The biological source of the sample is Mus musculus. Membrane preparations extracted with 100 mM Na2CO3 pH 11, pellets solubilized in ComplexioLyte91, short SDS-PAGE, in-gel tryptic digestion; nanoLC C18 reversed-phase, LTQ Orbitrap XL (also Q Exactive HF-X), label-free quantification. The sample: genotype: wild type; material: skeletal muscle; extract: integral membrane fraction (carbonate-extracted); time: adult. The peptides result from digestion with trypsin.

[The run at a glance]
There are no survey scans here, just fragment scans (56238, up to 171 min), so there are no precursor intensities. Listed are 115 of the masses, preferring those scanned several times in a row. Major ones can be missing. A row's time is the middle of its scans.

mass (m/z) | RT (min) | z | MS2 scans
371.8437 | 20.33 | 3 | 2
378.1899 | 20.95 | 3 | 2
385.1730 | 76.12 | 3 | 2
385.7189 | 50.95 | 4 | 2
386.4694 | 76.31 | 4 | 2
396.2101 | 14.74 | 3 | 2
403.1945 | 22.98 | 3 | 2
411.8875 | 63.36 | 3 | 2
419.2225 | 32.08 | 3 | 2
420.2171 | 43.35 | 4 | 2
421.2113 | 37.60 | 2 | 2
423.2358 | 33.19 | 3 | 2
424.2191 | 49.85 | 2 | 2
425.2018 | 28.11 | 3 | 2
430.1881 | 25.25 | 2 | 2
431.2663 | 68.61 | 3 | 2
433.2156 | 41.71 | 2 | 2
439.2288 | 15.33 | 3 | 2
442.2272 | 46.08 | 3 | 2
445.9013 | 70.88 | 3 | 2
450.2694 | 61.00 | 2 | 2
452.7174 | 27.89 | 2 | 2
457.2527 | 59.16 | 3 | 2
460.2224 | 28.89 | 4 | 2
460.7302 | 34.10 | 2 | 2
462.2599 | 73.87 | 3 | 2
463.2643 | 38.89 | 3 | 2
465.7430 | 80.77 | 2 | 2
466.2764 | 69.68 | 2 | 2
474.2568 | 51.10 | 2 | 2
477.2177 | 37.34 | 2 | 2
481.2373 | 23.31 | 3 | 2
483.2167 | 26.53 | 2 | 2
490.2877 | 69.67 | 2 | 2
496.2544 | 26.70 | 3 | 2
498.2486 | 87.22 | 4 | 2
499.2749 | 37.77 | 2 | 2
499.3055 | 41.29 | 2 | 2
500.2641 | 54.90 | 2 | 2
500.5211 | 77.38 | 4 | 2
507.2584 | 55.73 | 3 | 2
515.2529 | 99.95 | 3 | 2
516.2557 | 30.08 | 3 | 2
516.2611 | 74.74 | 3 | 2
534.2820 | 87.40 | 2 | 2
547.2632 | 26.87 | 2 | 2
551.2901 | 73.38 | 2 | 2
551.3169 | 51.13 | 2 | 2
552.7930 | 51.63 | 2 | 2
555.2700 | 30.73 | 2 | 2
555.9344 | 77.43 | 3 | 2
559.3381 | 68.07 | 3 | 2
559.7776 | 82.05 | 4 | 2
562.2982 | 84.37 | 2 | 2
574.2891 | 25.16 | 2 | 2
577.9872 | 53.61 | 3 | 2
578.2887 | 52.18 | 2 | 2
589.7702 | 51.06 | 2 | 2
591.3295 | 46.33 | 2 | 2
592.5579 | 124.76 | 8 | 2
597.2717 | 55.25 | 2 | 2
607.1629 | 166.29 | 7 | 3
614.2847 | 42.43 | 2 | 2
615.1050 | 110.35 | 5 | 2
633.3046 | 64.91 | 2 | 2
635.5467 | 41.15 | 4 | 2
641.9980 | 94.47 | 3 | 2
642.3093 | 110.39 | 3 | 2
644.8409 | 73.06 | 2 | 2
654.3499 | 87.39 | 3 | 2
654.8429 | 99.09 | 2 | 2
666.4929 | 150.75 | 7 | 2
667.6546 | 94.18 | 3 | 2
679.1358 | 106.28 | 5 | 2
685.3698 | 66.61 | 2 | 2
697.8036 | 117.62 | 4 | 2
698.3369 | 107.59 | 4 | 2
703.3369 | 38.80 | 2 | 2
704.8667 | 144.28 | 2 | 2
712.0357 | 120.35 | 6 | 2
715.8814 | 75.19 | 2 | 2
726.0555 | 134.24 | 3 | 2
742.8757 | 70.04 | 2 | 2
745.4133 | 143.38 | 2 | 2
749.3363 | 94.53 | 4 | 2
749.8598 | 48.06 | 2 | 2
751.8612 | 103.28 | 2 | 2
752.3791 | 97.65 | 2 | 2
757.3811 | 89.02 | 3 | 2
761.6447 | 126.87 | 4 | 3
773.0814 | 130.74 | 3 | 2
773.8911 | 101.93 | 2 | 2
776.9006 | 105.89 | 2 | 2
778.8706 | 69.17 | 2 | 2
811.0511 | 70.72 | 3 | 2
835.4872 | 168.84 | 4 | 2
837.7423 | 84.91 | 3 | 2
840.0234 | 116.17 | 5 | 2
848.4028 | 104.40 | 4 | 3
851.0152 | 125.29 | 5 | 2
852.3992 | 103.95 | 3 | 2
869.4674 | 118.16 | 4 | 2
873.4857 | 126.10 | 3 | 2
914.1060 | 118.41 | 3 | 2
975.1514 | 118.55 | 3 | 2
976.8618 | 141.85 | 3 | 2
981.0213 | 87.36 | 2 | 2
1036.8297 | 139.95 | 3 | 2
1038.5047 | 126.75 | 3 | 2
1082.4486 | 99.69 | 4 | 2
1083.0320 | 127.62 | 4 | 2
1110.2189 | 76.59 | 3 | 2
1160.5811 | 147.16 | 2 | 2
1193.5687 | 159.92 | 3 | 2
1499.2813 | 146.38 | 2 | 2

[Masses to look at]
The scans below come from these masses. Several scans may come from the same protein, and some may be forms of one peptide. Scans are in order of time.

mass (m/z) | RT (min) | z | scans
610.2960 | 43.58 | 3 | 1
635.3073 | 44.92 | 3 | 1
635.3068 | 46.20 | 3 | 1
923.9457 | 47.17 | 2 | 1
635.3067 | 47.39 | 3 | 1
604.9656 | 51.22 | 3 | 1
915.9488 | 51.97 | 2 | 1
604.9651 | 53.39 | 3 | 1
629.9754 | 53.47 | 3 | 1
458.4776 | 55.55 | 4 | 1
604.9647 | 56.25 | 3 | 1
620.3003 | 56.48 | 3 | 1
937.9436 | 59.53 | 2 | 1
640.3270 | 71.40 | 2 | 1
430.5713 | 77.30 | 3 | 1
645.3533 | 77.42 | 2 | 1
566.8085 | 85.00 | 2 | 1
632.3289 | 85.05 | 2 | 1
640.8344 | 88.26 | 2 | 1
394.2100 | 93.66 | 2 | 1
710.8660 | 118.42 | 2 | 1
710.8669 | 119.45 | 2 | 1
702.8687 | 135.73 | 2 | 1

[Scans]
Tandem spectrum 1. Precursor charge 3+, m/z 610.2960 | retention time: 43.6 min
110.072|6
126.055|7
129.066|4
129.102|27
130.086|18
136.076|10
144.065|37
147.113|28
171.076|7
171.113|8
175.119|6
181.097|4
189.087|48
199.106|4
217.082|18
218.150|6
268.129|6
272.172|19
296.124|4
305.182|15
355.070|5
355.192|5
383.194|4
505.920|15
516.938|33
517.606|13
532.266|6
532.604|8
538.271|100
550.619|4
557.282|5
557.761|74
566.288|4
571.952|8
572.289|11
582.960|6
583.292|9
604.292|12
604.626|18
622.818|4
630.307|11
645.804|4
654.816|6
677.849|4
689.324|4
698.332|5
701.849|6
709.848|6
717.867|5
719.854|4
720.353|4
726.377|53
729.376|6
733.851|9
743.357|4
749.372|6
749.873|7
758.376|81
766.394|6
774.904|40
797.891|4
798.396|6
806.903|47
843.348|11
Peak labels:
mz,ion
129.10,y(1)-18
130.09,y(1)-17
147.11,y(1)
189.09,a(2)
217.08,b(2)
218.15,y(2)
296.12,b(3)-18
305.18,y(3)
505.92,y(13)^3+
538.27,y(14)^3+
571.95,y(15)^3+
572.29,y(15)^3+ iso1
604.29,precursor-18^3+
604.63,precursor-17^3+
630.31,y(6)
645.80,y(11)^2+
677.85,y(12)-64^2+
709.85,y(12)^2+
726.38,y(13)-64^2+
729.38,y(7)
749.37,y(13)-18^2+
749.87,y(13)-18^2+ iso1
758.38,y(13)^2+
774.90,y(14)-64^2+
797.89,y(14)-18^2+
798.40,y(14)-17^2+
806.90,y(14)^2+
Top candidate: DTPPKREEM[Oxidation]VLDD[Dehydrated]SAK [weak] / DTPPKREEM[Oxidation]VLD[Dehydrated]DSAK [weak]

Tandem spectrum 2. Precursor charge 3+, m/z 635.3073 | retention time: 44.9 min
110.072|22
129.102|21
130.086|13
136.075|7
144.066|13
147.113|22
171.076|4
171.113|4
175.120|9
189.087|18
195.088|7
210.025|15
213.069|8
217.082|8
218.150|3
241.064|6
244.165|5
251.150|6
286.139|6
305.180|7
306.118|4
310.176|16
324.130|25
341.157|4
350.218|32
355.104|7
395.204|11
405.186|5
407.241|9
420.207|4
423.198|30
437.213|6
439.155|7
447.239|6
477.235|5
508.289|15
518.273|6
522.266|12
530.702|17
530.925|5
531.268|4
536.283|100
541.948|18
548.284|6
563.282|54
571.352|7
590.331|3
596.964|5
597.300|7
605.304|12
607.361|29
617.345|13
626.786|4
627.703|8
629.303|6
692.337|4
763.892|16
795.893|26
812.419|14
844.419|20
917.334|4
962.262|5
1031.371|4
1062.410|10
Peak labels:
mz,ion
129.10,y(1)-18
130.09,y(1)-17
147.11,y(1)
189.09,a(2)
217.08,b(2)
218.15,y(2)
286.14,a(3)
305.18,y(3)
420.21,y(4)
477.24,b(8)^2+
563.28,y(14)^3+
596.96,y(15)^3+
597.30,y(15)^3+ iso1
629.30,precursor-18^3+
763.89,y(13)-64^2+
795.89,y(13)^2+
812.42,y(14)-64^2+
844.42,y(14)^2+
Top candidate: DTPPKREEM[Oxidation]VLD[Carbamidomethyl]DSAK [very weak] / DTPPK[Carbamidomethyl]REEM[Oxidation]VLDDSAK [very weak]

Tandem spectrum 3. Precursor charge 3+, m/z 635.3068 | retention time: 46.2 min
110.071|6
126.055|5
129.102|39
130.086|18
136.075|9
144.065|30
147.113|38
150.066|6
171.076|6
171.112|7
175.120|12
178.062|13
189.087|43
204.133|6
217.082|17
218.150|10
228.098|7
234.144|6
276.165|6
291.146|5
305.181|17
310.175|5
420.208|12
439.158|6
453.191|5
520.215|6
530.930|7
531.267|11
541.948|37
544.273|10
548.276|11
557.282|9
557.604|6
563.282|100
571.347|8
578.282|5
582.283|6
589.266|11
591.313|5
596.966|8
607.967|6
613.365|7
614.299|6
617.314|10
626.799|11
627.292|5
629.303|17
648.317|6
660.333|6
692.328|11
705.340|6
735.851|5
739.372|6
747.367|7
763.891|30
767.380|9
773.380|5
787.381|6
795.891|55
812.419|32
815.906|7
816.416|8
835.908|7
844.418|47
Peak labels:
mz,ion
129.10,y(1)-18
130.09,y(1)-17
147.11,y(1)
189.09,a(2)
217.08,b(2)
218.15,y(2)
305.18,y(3)
420.21,y(4)
530.93,y(13)^3+
531.27,y(13)^3+ iso1
563.28,y(14)^3+
596.97,y(15)^3+
629.30,precursor-18^3+
648.32,y(6)
747.37,y(12)^2+
763.89,y(13)-64^2+
787.38,y(13)-17^2+
795.89,y(13)^2+
812.42,y(14)-64^2+
835.91,y(14)-17^2+
844.42,y(14)^2+
Top candidate: DTPPK[Carbamidomethyl]REEM[Oxidation]VLDDSAK [weak] / DTPPKREEM[Oxidation]VLD[Carbamidomethyl]DSAK [very weak] / DTPPKREE[Carbamidomethyl]M[Oxidation]VLDDSAK [very weak] / DTPPKRE[Carbamidomethyl]EM[Oxidation]VLDDSAK [very weak]

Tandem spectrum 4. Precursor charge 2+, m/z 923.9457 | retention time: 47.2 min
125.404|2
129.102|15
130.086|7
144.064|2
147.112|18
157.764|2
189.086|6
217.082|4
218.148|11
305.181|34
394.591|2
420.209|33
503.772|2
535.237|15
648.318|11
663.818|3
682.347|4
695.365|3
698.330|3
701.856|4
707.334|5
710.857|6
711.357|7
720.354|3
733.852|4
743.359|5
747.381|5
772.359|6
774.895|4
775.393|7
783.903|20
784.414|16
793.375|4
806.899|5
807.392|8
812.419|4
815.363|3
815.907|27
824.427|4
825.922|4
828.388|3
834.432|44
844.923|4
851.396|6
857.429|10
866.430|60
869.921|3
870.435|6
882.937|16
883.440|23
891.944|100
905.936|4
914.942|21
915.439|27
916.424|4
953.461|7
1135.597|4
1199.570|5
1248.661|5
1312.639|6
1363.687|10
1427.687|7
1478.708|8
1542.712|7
Peak labels:
mz,ion
129.10,y(1)-18
130.09,y(1)-17
147.11,y(1)
189.09,a(2)
217.08,b(2)
218.15,y(2)
305.18,y(3)
420.21,y(4)
535.24,y(5)
648.32,y(6)
747.38,y(7)
783.90,y(14)-64^2+
806.90,y(14)-18^2+
807.39,b(7)-17
815.36,b(14)^2+
815.91,y(14)^2+
824.43,b(7)
834.43,y(15)-64^2+
857.43,y(15)-18^2+
866.43,y(15)^2+
891.94,precursor-64^2+
914.94,precursor-18^2+
915.44,precursor-17^2+
953.46,b(8)
1199.57,b(10)
1248.66,b(11)-64
1312.64,b(11)
1363.69,b(12)-64
1427.69,b(12)
1478.71,b(13)-64
1542.71,b(13)
Top candidate: DTPPKREEM[Oxidation]VLDDSAK [very strong]

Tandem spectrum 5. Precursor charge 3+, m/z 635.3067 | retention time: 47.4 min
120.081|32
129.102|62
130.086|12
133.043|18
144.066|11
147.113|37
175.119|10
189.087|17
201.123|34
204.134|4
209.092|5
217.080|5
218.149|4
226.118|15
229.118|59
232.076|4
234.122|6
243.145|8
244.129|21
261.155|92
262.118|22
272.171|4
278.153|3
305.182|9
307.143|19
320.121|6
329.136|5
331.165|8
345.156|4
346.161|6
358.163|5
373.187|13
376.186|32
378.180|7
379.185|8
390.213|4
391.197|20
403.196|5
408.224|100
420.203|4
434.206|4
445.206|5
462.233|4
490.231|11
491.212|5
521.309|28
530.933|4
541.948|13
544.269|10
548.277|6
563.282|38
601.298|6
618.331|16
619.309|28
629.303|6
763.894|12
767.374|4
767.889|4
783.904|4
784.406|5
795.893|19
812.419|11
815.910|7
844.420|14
Peak labels:
mz,ion
129.10,y(1)-18
130.09,y(1)-17
147.11,y(1)
189.09,a(2)
201.12,y(2)-17
217.08,b(2)
218.15,y(2)
305.18,y(3)
530.93,y(13)^3+
563.28,y(14)^3+
629.30,precursor-18^3+
763.89,y(13)-64^2+
795.89,y(13)^2+
812.42,y(14)-64^2+
844.42,y(14)^2+
Top candidate: DTPPK[Carbamidomethyl]REEM[Oxidation]VLDDSAK [very weak] / DTPPKREE[Carbamidomethyl]M[Oxidation]VLDDSAK [very weak] / DTPPKRE[Carbamidomethyl]EM[Oxidation]VLDDSAK [very weak]

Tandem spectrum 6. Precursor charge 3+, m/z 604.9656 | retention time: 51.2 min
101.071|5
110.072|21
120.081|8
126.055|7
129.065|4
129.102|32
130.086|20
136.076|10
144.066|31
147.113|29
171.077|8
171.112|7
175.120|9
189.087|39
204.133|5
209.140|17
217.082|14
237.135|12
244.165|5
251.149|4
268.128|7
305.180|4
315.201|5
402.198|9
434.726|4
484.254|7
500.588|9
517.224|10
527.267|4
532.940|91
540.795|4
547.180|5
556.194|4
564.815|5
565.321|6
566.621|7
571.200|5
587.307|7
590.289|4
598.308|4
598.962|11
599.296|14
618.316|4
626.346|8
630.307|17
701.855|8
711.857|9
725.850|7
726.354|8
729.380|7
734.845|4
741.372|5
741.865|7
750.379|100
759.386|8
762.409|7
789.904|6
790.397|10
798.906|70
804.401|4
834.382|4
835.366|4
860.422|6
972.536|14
Relative to scan 4, the neutral mass is about 34.00 Da lighter. Recurring here: that scan's b(2), y(1) and y(3). Shifted by that mass, divided by the ion's charge: scan 4's y(14)^2+ to 798.91.
Peak labels:
mz,ion
129.10,y(1)-18
130.09,y(1)-17
147.11,y(1)
189.09,a(2)
217.08,b(2)
305.18,y(3)
402.20,y(4)
500.59,y(13)^3+
517.22,y(5)
532.94,y(14)^3+
566.62,y(15)^3+
598.96,precursor-18^3+
599.30,precursor-18^3+ iso1
630.31,y(6)
701.86,y(12)^2+
729.38,y(7)
741.37,y(13)-18^2+
741.87,y(13)-17^2+
750.38,y(13)^2+
789.90,y(14)-18^2+
790.40,y(14)-17^2+
798.91,y(14)^2+
860.42,y(8)
Top candidate: DTPPKREEMVLDD[Dehydrated]SAK [moderate] / DTPPKREEMVLD[Dehydrated]DSAK [very weak]

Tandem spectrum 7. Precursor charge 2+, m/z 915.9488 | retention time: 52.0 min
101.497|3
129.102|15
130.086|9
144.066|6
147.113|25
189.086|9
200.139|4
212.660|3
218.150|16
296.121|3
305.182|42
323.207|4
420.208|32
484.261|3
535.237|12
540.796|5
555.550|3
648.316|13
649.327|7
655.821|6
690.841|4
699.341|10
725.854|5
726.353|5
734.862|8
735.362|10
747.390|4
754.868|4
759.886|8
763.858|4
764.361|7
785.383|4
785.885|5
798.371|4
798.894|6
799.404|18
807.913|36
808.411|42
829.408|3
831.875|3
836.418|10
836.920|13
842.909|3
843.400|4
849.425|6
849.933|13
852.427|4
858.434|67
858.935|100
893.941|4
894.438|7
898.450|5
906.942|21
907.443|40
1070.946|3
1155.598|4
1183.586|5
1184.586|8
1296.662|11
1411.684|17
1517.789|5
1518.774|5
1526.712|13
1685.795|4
Against scan 4, the neutral mass is about 15.99 Da lighter. The peaks in common include that scan's y(1), y(2), y(3), y(4), y(5), y(6) and y(7). Moved by the same mass, divided by the ion's charge: scan 4's b(10) to 1183.59, b(11) to 1296.66, b(12) to 1411.68, b(13) to 1526.71, y(14)^2+ to 807.91.
Peak labels:
mz,ion
129.10,y(1)-18
130.09,y(1)-17
147.11,y(1)
189.09,a(2)
200.14,y(2)-18
218.15,y(2)
296.12,b(3)-18
305.18,y(3)
323.21,int. PPK
420.21,y(4)
535.24,y(5)
648.32,y(6)
747.39,y(7)
763.86,b(13)^2+
798.37,b(14)-18^2+
798.89,y(14)-18^2+
799.40,y(14)-17^2+
807.91,y(14)^2+
808.41,y(14)^2+ iso1
849.43,y(15)-18^2+
849.93,y(15)-17^2+
858.43,y(15)^2+
858.94,y(15)^2+ iso1
906.94,precursor-18^2+
907.44,precursor-17^2+
1183.59,b(10)
1296.66,b(11)
1411.68,b(12)
1526.71,b(13)
Top candidate: DTPPKREEMVLDDSAK [very strong]

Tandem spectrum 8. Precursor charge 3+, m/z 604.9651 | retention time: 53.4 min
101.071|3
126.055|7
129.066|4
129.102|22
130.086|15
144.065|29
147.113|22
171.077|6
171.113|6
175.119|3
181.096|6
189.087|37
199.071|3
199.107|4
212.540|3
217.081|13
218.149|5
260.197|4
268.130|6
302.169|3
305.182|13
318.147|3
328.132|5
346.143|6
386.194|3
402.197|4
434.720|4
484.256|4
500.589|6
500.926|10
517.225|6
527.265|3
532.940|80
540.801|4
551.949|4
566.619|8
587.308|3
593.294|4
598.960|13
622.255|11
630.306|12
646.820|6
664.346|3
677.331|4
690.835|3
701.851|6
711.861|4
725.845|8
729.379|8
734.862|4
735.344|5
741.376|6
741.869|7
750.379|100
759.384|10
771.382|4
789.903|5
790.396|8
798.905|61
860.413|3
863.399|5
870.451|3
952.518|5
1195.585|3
Peak labels: no ion series assigned
Top candidate: no confident match

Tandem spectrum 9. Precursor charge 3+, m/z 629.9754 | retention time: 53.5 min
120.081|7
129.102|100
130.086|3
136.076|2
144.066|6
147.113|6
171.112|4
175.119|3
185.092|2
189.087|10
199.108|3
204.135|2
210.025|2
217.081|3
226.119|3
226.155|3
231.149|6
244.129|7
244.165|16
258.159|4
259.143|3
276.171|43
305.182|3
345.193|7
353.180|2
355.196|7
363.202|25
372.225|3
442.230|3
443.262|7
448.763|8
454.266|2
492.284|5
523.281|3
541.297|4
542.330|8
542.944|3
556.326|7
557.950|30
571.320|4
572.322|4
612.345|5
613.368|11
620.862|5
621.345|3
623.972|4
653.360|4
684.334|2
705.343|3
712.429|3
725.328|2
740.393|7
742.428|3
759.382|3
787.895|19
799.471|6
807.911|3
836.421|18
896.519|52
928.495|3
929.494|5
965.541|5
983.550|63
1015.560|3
Peak labels:
mz,ion
129.10,y(1)-18
130.09,y(1)-17
147.11,y(1)
189.09,a(2)
217.08,b(2)
305.18,y(3)
557.95,y(14)^3+
623.97,precursor-18^3+
705.34,y(6)
787.90,y(13)^2+
836.42,y(14)^2+
Top candidate: DTPPKREEMVLDD[Carbamidomethyl]SAK [very weak] / DTPPKREEMVLD[Carbamidomethyl]DSAK [very weak]

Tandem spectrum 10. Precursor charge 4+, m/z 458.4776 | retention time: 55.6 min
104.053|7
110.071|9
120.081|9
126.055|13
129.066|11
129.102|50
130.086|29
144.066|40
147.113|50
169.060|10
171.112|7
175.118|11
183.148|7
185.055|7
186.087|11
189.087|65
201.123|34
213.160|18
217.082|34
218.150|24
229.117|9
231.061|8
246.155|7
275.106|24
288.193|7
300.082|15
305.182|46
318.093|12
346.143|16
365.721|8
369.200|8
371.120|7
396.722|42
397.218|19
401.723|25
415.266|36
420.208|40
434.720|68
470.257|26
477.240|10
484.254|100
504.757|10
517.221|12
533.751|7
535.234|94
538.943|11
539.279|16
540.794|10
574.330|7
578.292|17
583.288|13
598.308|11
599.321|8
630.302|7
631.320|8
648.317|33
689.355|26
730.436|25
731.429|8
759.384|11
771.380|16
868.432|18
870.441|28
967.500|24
The same neutral mass as scan 7, in a different charge state, but 4 min later. The peaks in common include scan 7's y(1), y(2), y(3), y(4), y(5) and y(6).
Peak labels:
mz,ion
104.05,imm M
129.10,y(1)-18
130.09,y(1)-17
147.11,y(1)
189.09,a(2)
201.12,y(2)-17
217.08,b(2)
218.15,y(2)
300.08,int. DDS-18
305.18,y(3)
318.09,int. DDS
420.21,y(4)
477.24,b(8)^2+
517.22,y(5)-18
533.75,b(9)-18^2+
535.23,y(5)
538.94,y(14)^3+
539.28,b(5)
583.29,b(10)-18^2+
630.30,y(6)-18
648.32,y(6)
759.38,y(13)^2+
771.38,int. PKREEM
Top candidate: DTPPKREEMVLDDSAK [very strong]

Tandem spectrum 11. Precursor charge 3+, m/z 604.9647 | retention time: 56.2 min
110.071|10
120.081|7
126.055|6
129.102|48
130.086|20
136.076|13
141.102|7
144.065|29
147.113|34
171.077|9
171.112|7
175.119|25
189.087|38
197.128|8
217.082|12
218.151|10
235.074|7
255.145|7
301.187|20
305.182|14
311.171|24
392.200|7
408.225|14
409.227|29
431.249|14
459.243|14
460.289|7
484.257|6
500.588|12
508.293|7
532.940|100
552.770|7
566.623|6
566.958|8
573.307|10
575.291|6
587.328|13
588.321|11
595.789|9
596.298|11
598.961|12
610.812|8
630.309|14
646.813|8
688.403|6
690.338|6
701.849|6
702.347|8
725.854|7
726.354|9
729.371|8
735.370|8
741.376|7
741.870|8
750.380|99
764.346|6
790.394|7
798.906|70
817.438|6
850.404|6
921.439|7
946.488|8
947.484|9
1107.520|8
Peak labels:
mz,ion
129.10,y(1)-18
130.09,y(1)-17
147.11,y(1)
189.09,a(2)
217.08,b(2)
218.15,y(2)
305.18,y(3)
500.59,y(13)^3+
532.94,y(14)^3+
566.62,y(15)^3+
566.96,y(15)^3+ iso1
598.96,precursor-18^3+
630.31,y(6)
701.85,y(12)^2+
702.35,y(12)^2+ iso1
729.37,y(7)
741.38,y(13)-18^2+
741.87,y(13)-17^2+
750.38,y(13)^2+
790.39,y(14)-17^2+
798.91,y(14)^2+
Top candidate: DTPPKREEMVLD[Dehydrated]DSAK [weak] / DTPPKREEMVLDD[Dehydrated]SAK [weak]

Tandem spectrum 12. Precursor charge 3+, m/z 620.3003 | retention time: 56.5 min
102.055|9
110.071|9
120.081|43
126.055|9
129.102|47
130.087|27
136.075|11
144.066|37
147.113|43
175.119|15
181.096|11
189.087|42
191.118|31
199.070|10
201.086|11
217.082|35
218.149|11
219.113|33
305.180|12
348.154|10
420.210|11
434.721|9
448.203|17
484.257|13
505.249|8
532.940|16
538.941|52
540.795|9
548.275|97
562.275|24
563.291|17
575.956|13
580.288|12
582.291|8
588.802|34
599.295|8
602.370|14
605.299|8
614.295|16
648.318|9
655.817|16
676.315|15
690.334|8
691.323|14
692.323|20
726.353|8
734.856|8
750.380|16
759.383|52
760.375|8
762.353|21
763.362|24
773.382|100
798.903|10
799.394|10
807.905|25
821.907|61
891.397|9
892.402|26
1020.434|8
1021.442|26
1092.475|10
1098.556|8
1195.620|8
Peak labels:
mz,ion
102.06,imm E
129.10,y(1)-18
130.09,y(1)-17
147.11,y(1)
189.09,a(2)
199.07,b(2)-18
217.08,b(2)
218.15,y(2)
305.18,y(3)
420.21,y(4)
548.28,y(14)^3+
614.30,precursor-18^3+
648.32,y(6)
773.38,y(13)^2+
821.91,y(14)^2+
Top candidate: DTPPK[Formyl]REEMVLDDSAK [very weak] / DTPPKREEMVLDDS[Formyl]AK [very weak]

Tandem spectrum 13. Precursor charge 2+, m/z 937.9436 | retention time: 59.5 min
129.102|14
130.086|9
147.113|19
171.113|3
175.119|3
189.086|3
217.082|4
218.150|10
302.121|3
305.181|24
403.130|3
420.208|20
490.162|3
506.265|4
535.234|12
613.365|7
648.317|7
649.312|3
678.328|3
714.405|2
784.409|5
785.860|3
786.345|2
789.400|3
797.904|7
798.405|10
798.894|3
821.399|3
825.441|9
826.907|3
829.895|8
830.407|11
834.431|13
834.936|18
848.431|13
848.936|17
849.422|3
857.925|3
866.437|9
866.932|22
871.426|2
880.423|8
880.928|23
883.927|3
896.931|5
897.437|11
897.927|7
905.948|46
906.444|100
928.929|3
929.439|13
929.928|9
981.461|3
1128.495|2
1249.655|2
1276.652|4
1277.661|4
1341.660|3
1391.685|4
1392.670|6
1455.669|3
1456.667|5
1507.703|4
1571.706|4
Against scan 4, this peptide measures about 28.00 Da heavier. The peaks in common include scan 4's b(2), y(1), y(2), y(3), y(4), y(5) and y(6). Moved by the same mass, divided by the ion's charge: that scan's b(8) to 981.46, b(12) to 1455.67, y(14)^2+ to 829.90, y(15)^2+ to 880.42.
Peak labels:
mz,ion
129.10,y(1)-18
130.09,y(1)-17
147.11,y(1)
189.09,a(2)
217.08,b(2)
218.15,y(2)
305.18,y(3)
420.21,y(4)
535.23,y(5)
648.32,y(6)
785.86,b(13)^2+
797.90,y(14)-64^2+
798.41,y(14)-64^2+ iso1
821.40,y(14)-17^2+
829.90,y(14)^2+
848.43,y(15)-64^2+
848.94,y(15)-64^2+ iso1
871.43,y(15)-18^2+
880.42,y(15)^2+
905.95,precursor-64^2+
928.93,precursor-18^2+
929.44,precursor-17^2+
981.46,b(8)
1128.50,b(9)
1276.65,b(11)-64
1277.66,b(11)-64 iso1
1391.69,b(12)-64
1455.67,b(12)
1456.67,b(12) iso1
Top candidate: DTPPK[Formyl]REEM[Oxidation]VLDDSAK [moderate] / [Formyl]-DTPPKREEM[Oxidation]VLDDSAK [very weak]

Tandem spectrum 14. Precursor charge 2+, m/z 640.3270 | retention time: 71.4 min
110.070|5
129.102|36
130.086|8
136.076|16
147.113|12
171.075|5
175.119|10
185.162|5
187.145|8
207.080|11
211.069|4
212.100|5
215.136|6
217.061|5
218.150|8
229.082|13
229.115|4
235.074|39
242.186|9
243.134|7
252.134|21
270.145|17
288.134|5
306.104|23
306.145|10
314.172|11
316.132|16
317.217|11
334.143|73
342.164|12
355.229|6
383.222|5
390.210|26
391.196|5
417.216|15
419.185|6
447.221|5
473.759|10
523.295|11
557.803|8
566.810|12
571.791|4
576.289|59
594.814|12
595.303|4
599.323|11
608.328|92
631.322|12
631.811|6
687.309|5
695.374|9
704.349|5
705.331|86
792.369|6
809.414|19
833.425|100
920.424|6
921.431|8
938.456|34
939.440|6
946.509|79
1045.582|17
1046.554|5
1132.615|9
Peak labels:
mz,ion
171.08,b(2)-64
175.12,y(1)
207.08,a(2)
217.06,b(2)-18
235.07,b(2)
242.19,int. IK
270.15,b(3)-64
306.15,a(3)
316.13,b(3)-18
334.14,b(3)
390.21,y(4)
417.22,y(7)^2+
473.76,y(8)^2+
523.30,y(9)^2+
557.80,y(10)-18^2+
566.81,y(10)^2+
576.29,y(5)
608.33,precursor-64^2+
631.32,precursor-18^2+
631.81,precursor-17^2+
705.33,y(6)
833.43,y(7)
946.51,y(8)
1045.58,y(9)
1132.62,y(10)
Top candidate: M[Oxidation]SVIKEWGTGR [very strong]

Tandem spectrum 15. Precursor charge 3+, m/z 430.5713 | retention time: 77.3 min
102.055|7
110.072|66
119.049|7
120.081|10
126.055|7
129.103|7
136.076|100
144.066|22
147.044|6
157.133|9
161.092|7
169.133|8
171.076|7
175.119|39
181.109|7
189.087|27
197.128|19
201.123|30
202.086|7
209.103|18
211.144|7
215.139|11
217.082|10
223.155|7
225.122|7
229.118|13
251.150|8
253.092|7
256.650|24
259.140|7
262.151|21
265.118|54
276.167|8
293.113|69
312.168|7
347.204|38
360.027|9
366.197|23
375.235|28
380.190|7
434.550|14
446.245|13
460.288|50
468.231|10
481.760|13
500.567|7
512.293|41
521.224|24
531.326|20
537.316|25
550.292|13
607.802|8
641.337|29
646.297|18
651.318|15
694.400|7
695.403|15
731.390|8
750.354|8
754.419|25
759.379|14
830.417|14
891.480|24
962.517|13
Peak labels:
mz,ion
175.12,y(1)
189.09,a(2)
217.08,b(2)
259.14,y(2)-17
276.17,y(2)
347.20,y(3)
460.29,y(4)
531.33,y(5)
537.32,y(9)^2+
646.30,b(5)
731.39,a(6)
759.38,b(6)
830.42,b(7)
Top candidate: DTLRC[Carbamidomethyl]LALATR [very strong]
Another precursor seems to contribute: YEIDLDTSDHAHLEHISR [z=5] - y(2) 262.15, b(2) 293.11, y(3) 375.24, y(4) 512.29, b(4) 521.22, y(5) 641.34, y(6) 754.42, y(7) 891.48, y(8) 962.52

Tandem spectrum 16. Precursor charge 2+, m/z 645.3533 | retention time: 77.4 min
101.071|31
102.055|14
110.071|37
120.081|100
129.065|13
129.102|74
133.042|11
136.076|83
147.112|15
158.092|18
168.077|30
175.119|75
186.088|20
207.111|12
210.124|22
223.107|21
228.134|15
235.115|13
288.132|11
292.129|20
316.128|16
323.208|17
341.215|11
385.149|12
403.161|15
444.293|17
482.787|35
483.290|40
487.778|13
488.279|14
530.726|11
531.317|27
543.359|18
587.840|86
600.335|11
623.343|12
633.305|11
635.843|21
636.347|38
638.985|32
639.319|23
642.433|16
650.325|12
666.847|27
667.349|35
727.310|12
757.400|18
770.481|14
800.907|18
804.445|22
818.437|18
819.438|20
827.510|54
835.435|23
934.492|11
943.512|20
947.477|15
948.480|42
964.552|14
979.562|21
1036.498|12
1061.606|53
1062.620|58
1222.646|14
Peak labels:
mz,ion
133.04,imm C(cam)
158.09,y(1)-17
175.12,y(1)
531.32,y(5)
587.84,y(10)^2+
636.35,precursor-18^2+
804.45,y(7)
943.51,b(8)
Top candidate: DTLRC[Carbamidomethyl]LALATR [very strong]
Another precursor seems to contribute: QGFSYQC[Carbamidomethyl]PHGQVVVAVR [z=3] - b(2) 186.09, y(4) 444.29, y(5) 543.36, y(6) 642.43, y(8) 827.51

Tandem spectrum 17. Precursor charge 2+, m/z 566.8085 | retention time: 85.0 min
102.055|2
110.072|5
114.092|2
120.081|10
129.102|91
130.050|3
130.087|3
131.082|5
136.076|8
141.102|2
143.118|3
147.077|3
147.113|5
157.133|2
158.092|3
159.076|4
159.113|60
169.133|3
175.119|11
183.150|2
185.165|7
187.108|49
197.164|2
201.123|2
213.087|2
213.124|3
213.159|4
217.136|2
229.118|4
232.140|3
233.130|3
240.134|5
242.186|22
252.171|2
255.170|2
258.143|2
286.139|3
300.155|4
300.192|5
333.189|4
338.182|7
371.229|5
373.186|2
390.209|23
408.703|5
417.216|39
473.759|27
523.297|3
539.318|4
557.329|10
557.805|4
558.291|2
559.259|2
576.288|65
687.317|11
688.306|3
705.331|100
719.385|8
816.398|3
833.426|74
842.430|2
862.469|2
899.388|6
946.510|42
Relative to scan 14, this peptide measures about 147.04 Da lighter. Shared peaks include that scan's y(4), y(5), y(6), y(7), y(7)^2+, y(8), y(8)^2+ and y(9)^2+. Moved by the same mass: that scan's b(3) to 187.11 (b(2) here).
Peak labels:
mz,ion
102.06,imm E
131.08,int. GT-28
158.09,y(1)-17
159.08,int. GT
159.11,a(2)
175.12,y(1)
185.17,int. VI-28
187.11,b(2)
213.16,int. VI
232.14,y(2)
240.13,int. KE-18
242.19,int. IK
258.14,int. KE
300.19,b(3)
333.19,y(3)
371.23,int. IKE
373.19,y(4)-17
390.21,y(4)
408.70,y(7)-17^2+
417.22,y(7)^2+
473.76,y(8)^2+
523.30,y(9)^2+
539.32,b(5)-18
557.33,b(5)
557.81,precursor-18^2+
558.29,precursor-17^2+
559.26,y(5)-17
576.29,y(5)
687.32,y(6)-18
688.31,y(6)-17
705.33,y(6)
816.40,y(7)-17
833.43,y(7)
946.51,y(8)
Top candidate: SVIKEWGTGR [very strong]

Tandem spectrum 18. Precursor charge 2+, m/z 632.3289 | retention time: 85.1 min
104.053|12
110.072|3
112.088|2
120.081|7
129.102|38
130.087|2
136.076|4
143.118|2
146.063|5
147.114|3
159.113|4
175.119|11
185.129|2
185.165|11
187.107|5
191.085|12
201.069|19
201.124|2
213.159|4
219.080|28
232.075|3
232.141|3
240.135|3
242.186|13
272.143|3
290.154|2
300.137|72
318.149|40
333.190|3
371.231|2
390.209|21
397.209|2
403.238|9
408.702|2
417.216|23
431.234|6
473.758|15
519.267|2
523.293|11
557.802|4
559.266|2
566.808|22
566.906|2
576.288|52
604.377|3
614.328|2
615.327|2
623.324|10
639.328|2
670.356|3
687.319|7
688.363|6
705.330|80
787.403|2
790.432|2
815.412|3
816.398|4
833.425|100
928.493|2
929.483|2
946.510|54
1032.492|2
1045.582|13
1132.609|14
Against scan 14, the neutral mass is about 16.00 Da lighter. Shared peaks include scan 14's y(7), y(7)^2+, y(8), y(8)^2+, y(9), y(9)^2+, y(10) and y(10)^2+. Shifted by that mass: scan 14's b(2) to 219.08, b(3) to 318.15.
Peak labels:
mz,ion
104.05,imm M
112.09,imm R-17
159.11,int. SV-28
175.12,y(1)
185.17,int. VI-28
187.11,int. SV
191.09,a(2)
201.07,b(2)-18
213.16,int. VI
219.08,b(2)
232.14,y(2)
242.19,int. IK
290.15,a(3)
300.14,b(3)-18
318.15,b(3)
333.19,y(3)
371.23,int. IKE
390.21,y(4)
403.24,a(4)
408.70,y(7)-17^2+
417.22,y(7)^2+
431.23,b(4)
473.76,y(8)^2+
523.29,y(9)^2+
557.80,y(10)-18^2+
559.27,y(5)-17
566.81,y(10)^2+
576.29,y(5)
623.32,precursor-18^2+
670.36,b(6)-18
687.32,y(6)-18
688.36,b(6)
705.33,y(6)
815.41,y(7)-18
816.40,y(7)-17
833.43,y(7)
928.49,y(8)-18
929.48,y(8)-17
946.51,y(8)
1045.58,y(9)
1132.61,y(10)
Top candidate: MSVIKEWGTGR [very strong]

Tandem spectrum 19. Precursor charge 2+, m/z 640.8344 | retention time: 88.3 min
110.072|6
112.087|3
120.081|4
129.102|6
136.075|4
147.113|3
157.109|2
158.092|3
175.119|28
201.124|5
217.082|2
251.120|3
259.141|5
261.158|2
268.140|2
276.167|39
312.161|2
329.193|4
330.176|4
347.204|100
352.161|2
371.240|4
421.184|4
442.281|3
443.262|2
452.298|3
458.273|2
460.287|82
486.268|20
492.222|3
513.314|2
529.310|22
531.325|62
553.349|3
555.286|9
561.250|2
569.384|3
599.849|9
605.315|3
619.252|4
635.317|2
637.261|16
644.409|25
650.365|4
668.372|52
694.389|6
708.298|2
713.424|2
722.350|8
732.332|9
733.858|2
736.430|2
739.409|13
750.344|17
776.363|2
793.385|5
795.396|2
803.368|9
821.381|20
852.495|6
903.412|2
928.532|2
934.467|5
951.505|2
Against scan 16, this peptide measures about 9.04 Da lighter. Shared peaks include scan 16's y(1) and y(5). Moved by the same mass: that scan's b(8) to 934.47, y(7) to 795.40.
Peak labels:
mz,ion
112.09,imm R-17
157.11,y(1)-18
158.09,y(1)-17
175.12,y(1)
217.08,b(2)
259.14,y(2)-17
276.17,y(2)
329.19,y(3)-18
330.18,y(3)-17
347.20,y(3)
371.24,int. TLR
421.18,int. LRC[Trioxidation]
442.28,y(4)-18
443.26,y(4)-17
458.27,a(4)
460.29,y(4)
486.27,b(4)
492.22,int. RC[Trioxidation]LA
513.31,y(5)-18
531.33,y(5)
619.25,b(5)-18
637.26,b(5)
644.41,y(6)
722.35,a(6)
732.33,b(6)-18
750.34,b(6)
793.39,a(7)
795.40,y(7)
803.37,b(7)-18
821.38,b(7)
934.47,b(8)
951.51,y(8)
Top candidate: DTLRC[Trioxidation]LALATR [strong]

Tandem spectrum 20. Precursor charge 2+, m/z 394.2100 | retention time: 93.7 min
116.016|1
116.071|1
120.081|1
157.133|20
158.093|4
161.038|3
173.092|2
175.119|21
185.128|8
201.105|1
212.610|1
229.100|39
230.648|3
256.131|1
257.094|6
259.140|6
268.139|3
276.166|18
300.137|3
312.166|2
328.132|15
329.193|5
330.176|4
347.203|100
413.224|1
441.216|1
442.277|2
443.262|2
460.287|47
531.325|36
Compared with scan 16, the neutral mass is about 502.29 Da lighter. The peaks in common include scan 16's y(1) and y(5). Moved by the same mass: that scan's b(8) to 441.22 (b(4) here).
Peak labels:
mz,ion
116.02,a(1)
157.13,int. LA-28
158.09,y(1)-17
173.09,int. AT
175.12,y(1)
185.13,int. LA
229.10,a(2)
230.65,y(4)^2+
257.09,b(2)
259.14,y(2)-17
276.17,y(2)
300.14,a(3)
328.13,b(3)
329.19,y(3)-18
330.18,y(3)-17
347.20,y(3)
413.22,a(4)
441.22,b(4)
442.28,y(4)-18
443.26,y(4)-17
460.29,y(4)
531.33,y(5)
Top candidate: C[Pyro-carbamidomethyl]LALATR [moderate]

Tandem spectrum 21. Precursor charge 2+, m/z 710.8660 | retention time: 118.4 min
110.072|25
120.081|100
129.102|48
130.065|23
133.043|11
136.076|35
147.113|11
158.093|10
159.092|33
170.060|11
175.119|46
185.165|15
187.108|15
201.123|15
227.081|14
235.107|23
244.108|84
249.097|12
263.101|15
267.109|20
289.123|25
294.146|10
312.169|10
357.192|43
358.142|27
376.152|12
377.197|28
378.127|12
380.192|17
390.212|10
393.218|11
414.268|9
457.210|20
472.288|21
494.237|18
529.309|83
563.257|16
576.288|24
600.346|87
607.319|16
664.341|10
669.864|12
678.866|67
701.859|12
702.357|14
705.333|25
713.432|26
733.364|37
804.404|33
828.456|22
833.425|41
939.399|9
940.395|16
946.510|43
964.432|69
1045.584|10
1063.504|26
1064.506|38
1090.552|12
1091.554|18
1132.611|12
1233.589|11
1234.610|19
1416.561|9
Relative to scan 14, this peptide measures about 141.08 Da heavier. The peaks in common include scan 14's y(1), y(4), y(5), y(6), y(7), y(8), y(9) and y(10). Shifted by that mass: that scan's b(2) to 376.15 (b(3) here).
Peak labels:
mz,ion
158.09,y(1)-17
159.09,imm W
175.12,y(1)
289.12,b(2)
358.14,b(3)-18
376.15,b(3)
390.21,y(4)
457.21,b(4)-18
576.29,y(5)
678.87,precursor-64^2+
701.86,precursor-18^2+
702.36,precursor-17^2+
705.33,y(6)
833.43,y(7)
946.51,y(8)
1045.58,y(9)
1132.61,y(10)
Top candidate: [Formyl]-IM[Oxidation]SVIKEWGTGR [strong]

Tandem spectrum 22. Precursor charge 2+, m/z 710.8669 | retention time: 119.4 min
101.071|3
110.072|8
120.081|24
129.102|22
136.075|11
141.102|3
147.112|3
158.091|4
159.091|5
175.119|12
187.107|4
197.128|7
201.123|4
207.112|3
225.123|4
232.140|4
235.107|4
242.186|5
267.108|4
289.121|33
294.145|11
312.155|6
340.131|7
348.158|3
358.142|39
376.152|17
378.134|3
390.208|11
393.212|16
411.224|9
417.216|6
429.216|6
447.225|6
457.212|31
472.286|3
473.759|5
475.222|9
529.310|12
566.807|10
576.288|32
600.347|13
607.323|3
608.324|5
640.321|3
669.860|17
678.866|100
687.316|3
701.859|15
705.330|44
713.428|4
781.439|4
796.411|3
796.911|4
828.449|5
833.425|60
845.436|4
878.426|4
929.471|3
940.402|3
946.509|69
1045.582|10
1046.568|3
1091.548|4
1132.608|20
Same precursor as scan 21. Recurring here: that scan's y(1), y(4), y(5), y(6), y(7), y(8), y(9) and y(10).
Peak labels:
mz,ion
158.09,y(1)-17
159.09,imm W
175.12,y(1)
187.11,int. SV
225.12,b(2)-64
232.14,y(2)
242.19,int. IK
289.12,b(2)
312.16,b(3)-64
348.16,a(3)
358.14,b(3)-18
376.15,b(3)
390.21,y(4)
411.22,b(4)-64
417.22,y(7)^2+
447.23,a(4)
457.21,b(4)-18
473.76,y(8)^2+
475.22,b(4)
566.81,y(10)^2+
576.29,y(5)
608.32,y(11)-64^2+
640.32,y(11)^2+
678.87,precursor-64^2+
687.32,y(6)-18
701.86,precursor-18^2+
705.33,y(6)
781.44,b(7)-64
833.43,y(7)
845.44,b(7)
929.47,y(8)-17
946.51,y(8)
1045.58,y(9)
1132.61,y(10)
Top candidate: [Formyl]-IM[Oxidation]SVIKEWGTGR [strong]

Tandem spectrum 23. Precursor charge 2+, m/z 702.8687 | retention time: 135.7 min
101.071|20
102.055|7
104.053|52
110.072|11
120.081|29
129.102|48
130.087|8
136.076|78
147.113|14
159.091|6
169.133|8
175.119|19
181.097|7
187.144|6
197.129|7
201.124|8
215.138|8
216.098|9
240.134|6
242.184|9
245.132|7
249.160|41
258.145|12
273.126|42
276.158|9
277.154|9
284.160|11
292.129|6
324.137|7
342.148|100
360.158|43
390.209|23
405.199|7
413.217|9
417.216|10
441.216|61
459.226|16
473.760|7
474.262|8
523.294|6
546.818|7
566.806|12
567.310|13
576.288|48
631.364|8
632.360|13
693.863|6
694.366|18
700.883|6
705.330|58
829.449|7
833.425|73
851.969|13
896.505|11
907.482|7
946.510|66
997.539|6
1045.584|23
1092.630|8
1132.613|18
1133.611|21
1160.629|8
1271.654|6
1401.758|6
Against scan 21, this peptide measures about 15.99 Da lighter. Shared peaks include scan 21's y(1), y(4), y(5), y(6), y(7), y(8), y(9) and y(10). Moved by the same mass: scan 21's b(2) to 273.13, b(3) to 360.16.
Peak labels:
mz,ion
102.06,imm E
104.05,imm M
159.09,imm W
175.12,y(1)
216.10,int. GTG
240.13,int. KE-18
242.18,int. IK
245.13,a(2)
258.15,int. KE
273.13,b(2)
342.15,b(3)-18
360.16,b(3)
390.21,y(4)
417.22,y(7)^2+
441.22,b(4)-18
459.23,b(4)
473.76,y(8)^2+
474.26,y(8)^2+ iso1
523.29,y(9)^2+
566.81,y(10)^2+
567.31,y(10)^2+ iso1
576.29,y(5)
693.86,precursor-18^2+
705.33,y(6)
829.45,b(7)
833.43,y(7)
946.51,y(8)
1045.58,y(9)
1132.61,y(10)
1133.61,y(10) iso1
Top candidate: [Formyl]-IMSVIKEWGTGR [strong]

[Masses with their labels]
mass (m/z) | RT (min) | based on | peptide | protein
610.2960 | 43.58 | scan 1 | DTPPKREEM[Oxidation]VLDD[Dehydrated]SAK (site uncertain) | Atp2a1
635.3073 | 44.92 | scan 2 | DTPPKREEM[Oxidation]VLD[Carbamidomethyl]DSAK (only a guess) | Atp2a1, if the peptide is right
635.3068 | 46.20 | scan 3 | DTPPK[Carbamidomethyl]REEM[Oxidation]VLDDSAK (only a guess) | Atp2a1, if the peptide is right
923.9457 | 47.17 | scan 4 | DTPPKREEM[Oxidation]VLDDSAK | Atp2a1
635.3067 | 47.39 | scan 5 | DTPPK[Carbamidomethyl]REEM[Oxidation]VLDDSAK (only a guess) | Atp2a1, if the peptide is right
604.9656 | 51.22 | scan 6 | DTPPKREEMVLDD[Dehydrated]SAK (site uncertain) | Atp2a1
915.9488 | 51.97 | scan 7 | DTPPKREEMVLDDSAK | Atp2a1
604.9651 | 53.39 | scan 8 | unassigned | -
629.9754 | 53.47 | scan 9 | DTPPKREEMVLDD[Carbamidomethyl]SAK (only a guess) | Atp2a1, if the peptide is right
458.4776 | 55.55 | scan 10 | DTPPKREEMVLDDSAK | Atp2a1
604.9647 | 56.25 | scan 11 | DTPPKREEMVLD[Dehydrated]DSAK (site uncertain) | Atp2a1
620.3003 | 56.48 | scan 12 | DTPPK[Formyl]REEMVLDDSAK (only a guess) | Atp2a1, if the peptide is right
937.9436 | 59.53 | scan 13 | DTPPK[Formyl]REEM[Oxidation]VLDDSAK (uncertain) | Atp2a1, if the peptide is right
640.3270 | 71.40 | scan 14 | M[Oxidation]SVIKEWGTGR | Atp2a1
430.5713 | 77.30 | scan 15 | DTLRC[Carbamidomethyl]LALATR | Atp2a1 (or a close relative)
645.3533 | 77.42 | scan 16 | DTLRC[Carbamidomethyl]LALATR | Atp2a1 (or a close relative)
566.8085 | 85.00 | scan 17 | SVIKEWGTGR | Atp2a1
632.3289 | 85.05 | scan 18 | MSVIKEWGTGR | Atp2a1
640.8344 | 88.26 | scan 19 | DTLRC[Trioxidation]LALATR | Atp2a1 (or a close relative)
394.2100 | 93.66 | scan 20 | C[Pyro-carbamidomethyl]LALATR (uncertain) | Atp2a1 (or a close relative), if the peptide is right
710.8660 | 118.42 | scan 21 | [Formyl]-IM[Oxidation]SVIKEWGTGR | Atp2a1
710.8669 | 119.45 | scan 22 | [Formyl]-IM[Oxidation]SVIKEWGTGR | Atp2a1
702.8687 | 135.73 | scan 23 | [Formyl]-IMSVIKEWGTGR | Atp2a1

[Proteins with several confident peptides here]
- Scans 1, 4, 6, 7, 10, 11, 14, 15, 16, 17, 18, 19, 21, 22 and 23: 5 peptides of Sarcoplasmic/endoplasmic reticulum calcium ATPase 1 (Atp2a1, Q8R429). These scans cover residues 545-583 of its 994 residues. 1 of the peptides could also come from a close relative. Scans 2, 3, 5, 9, 12, 13 and 20 may belong here too.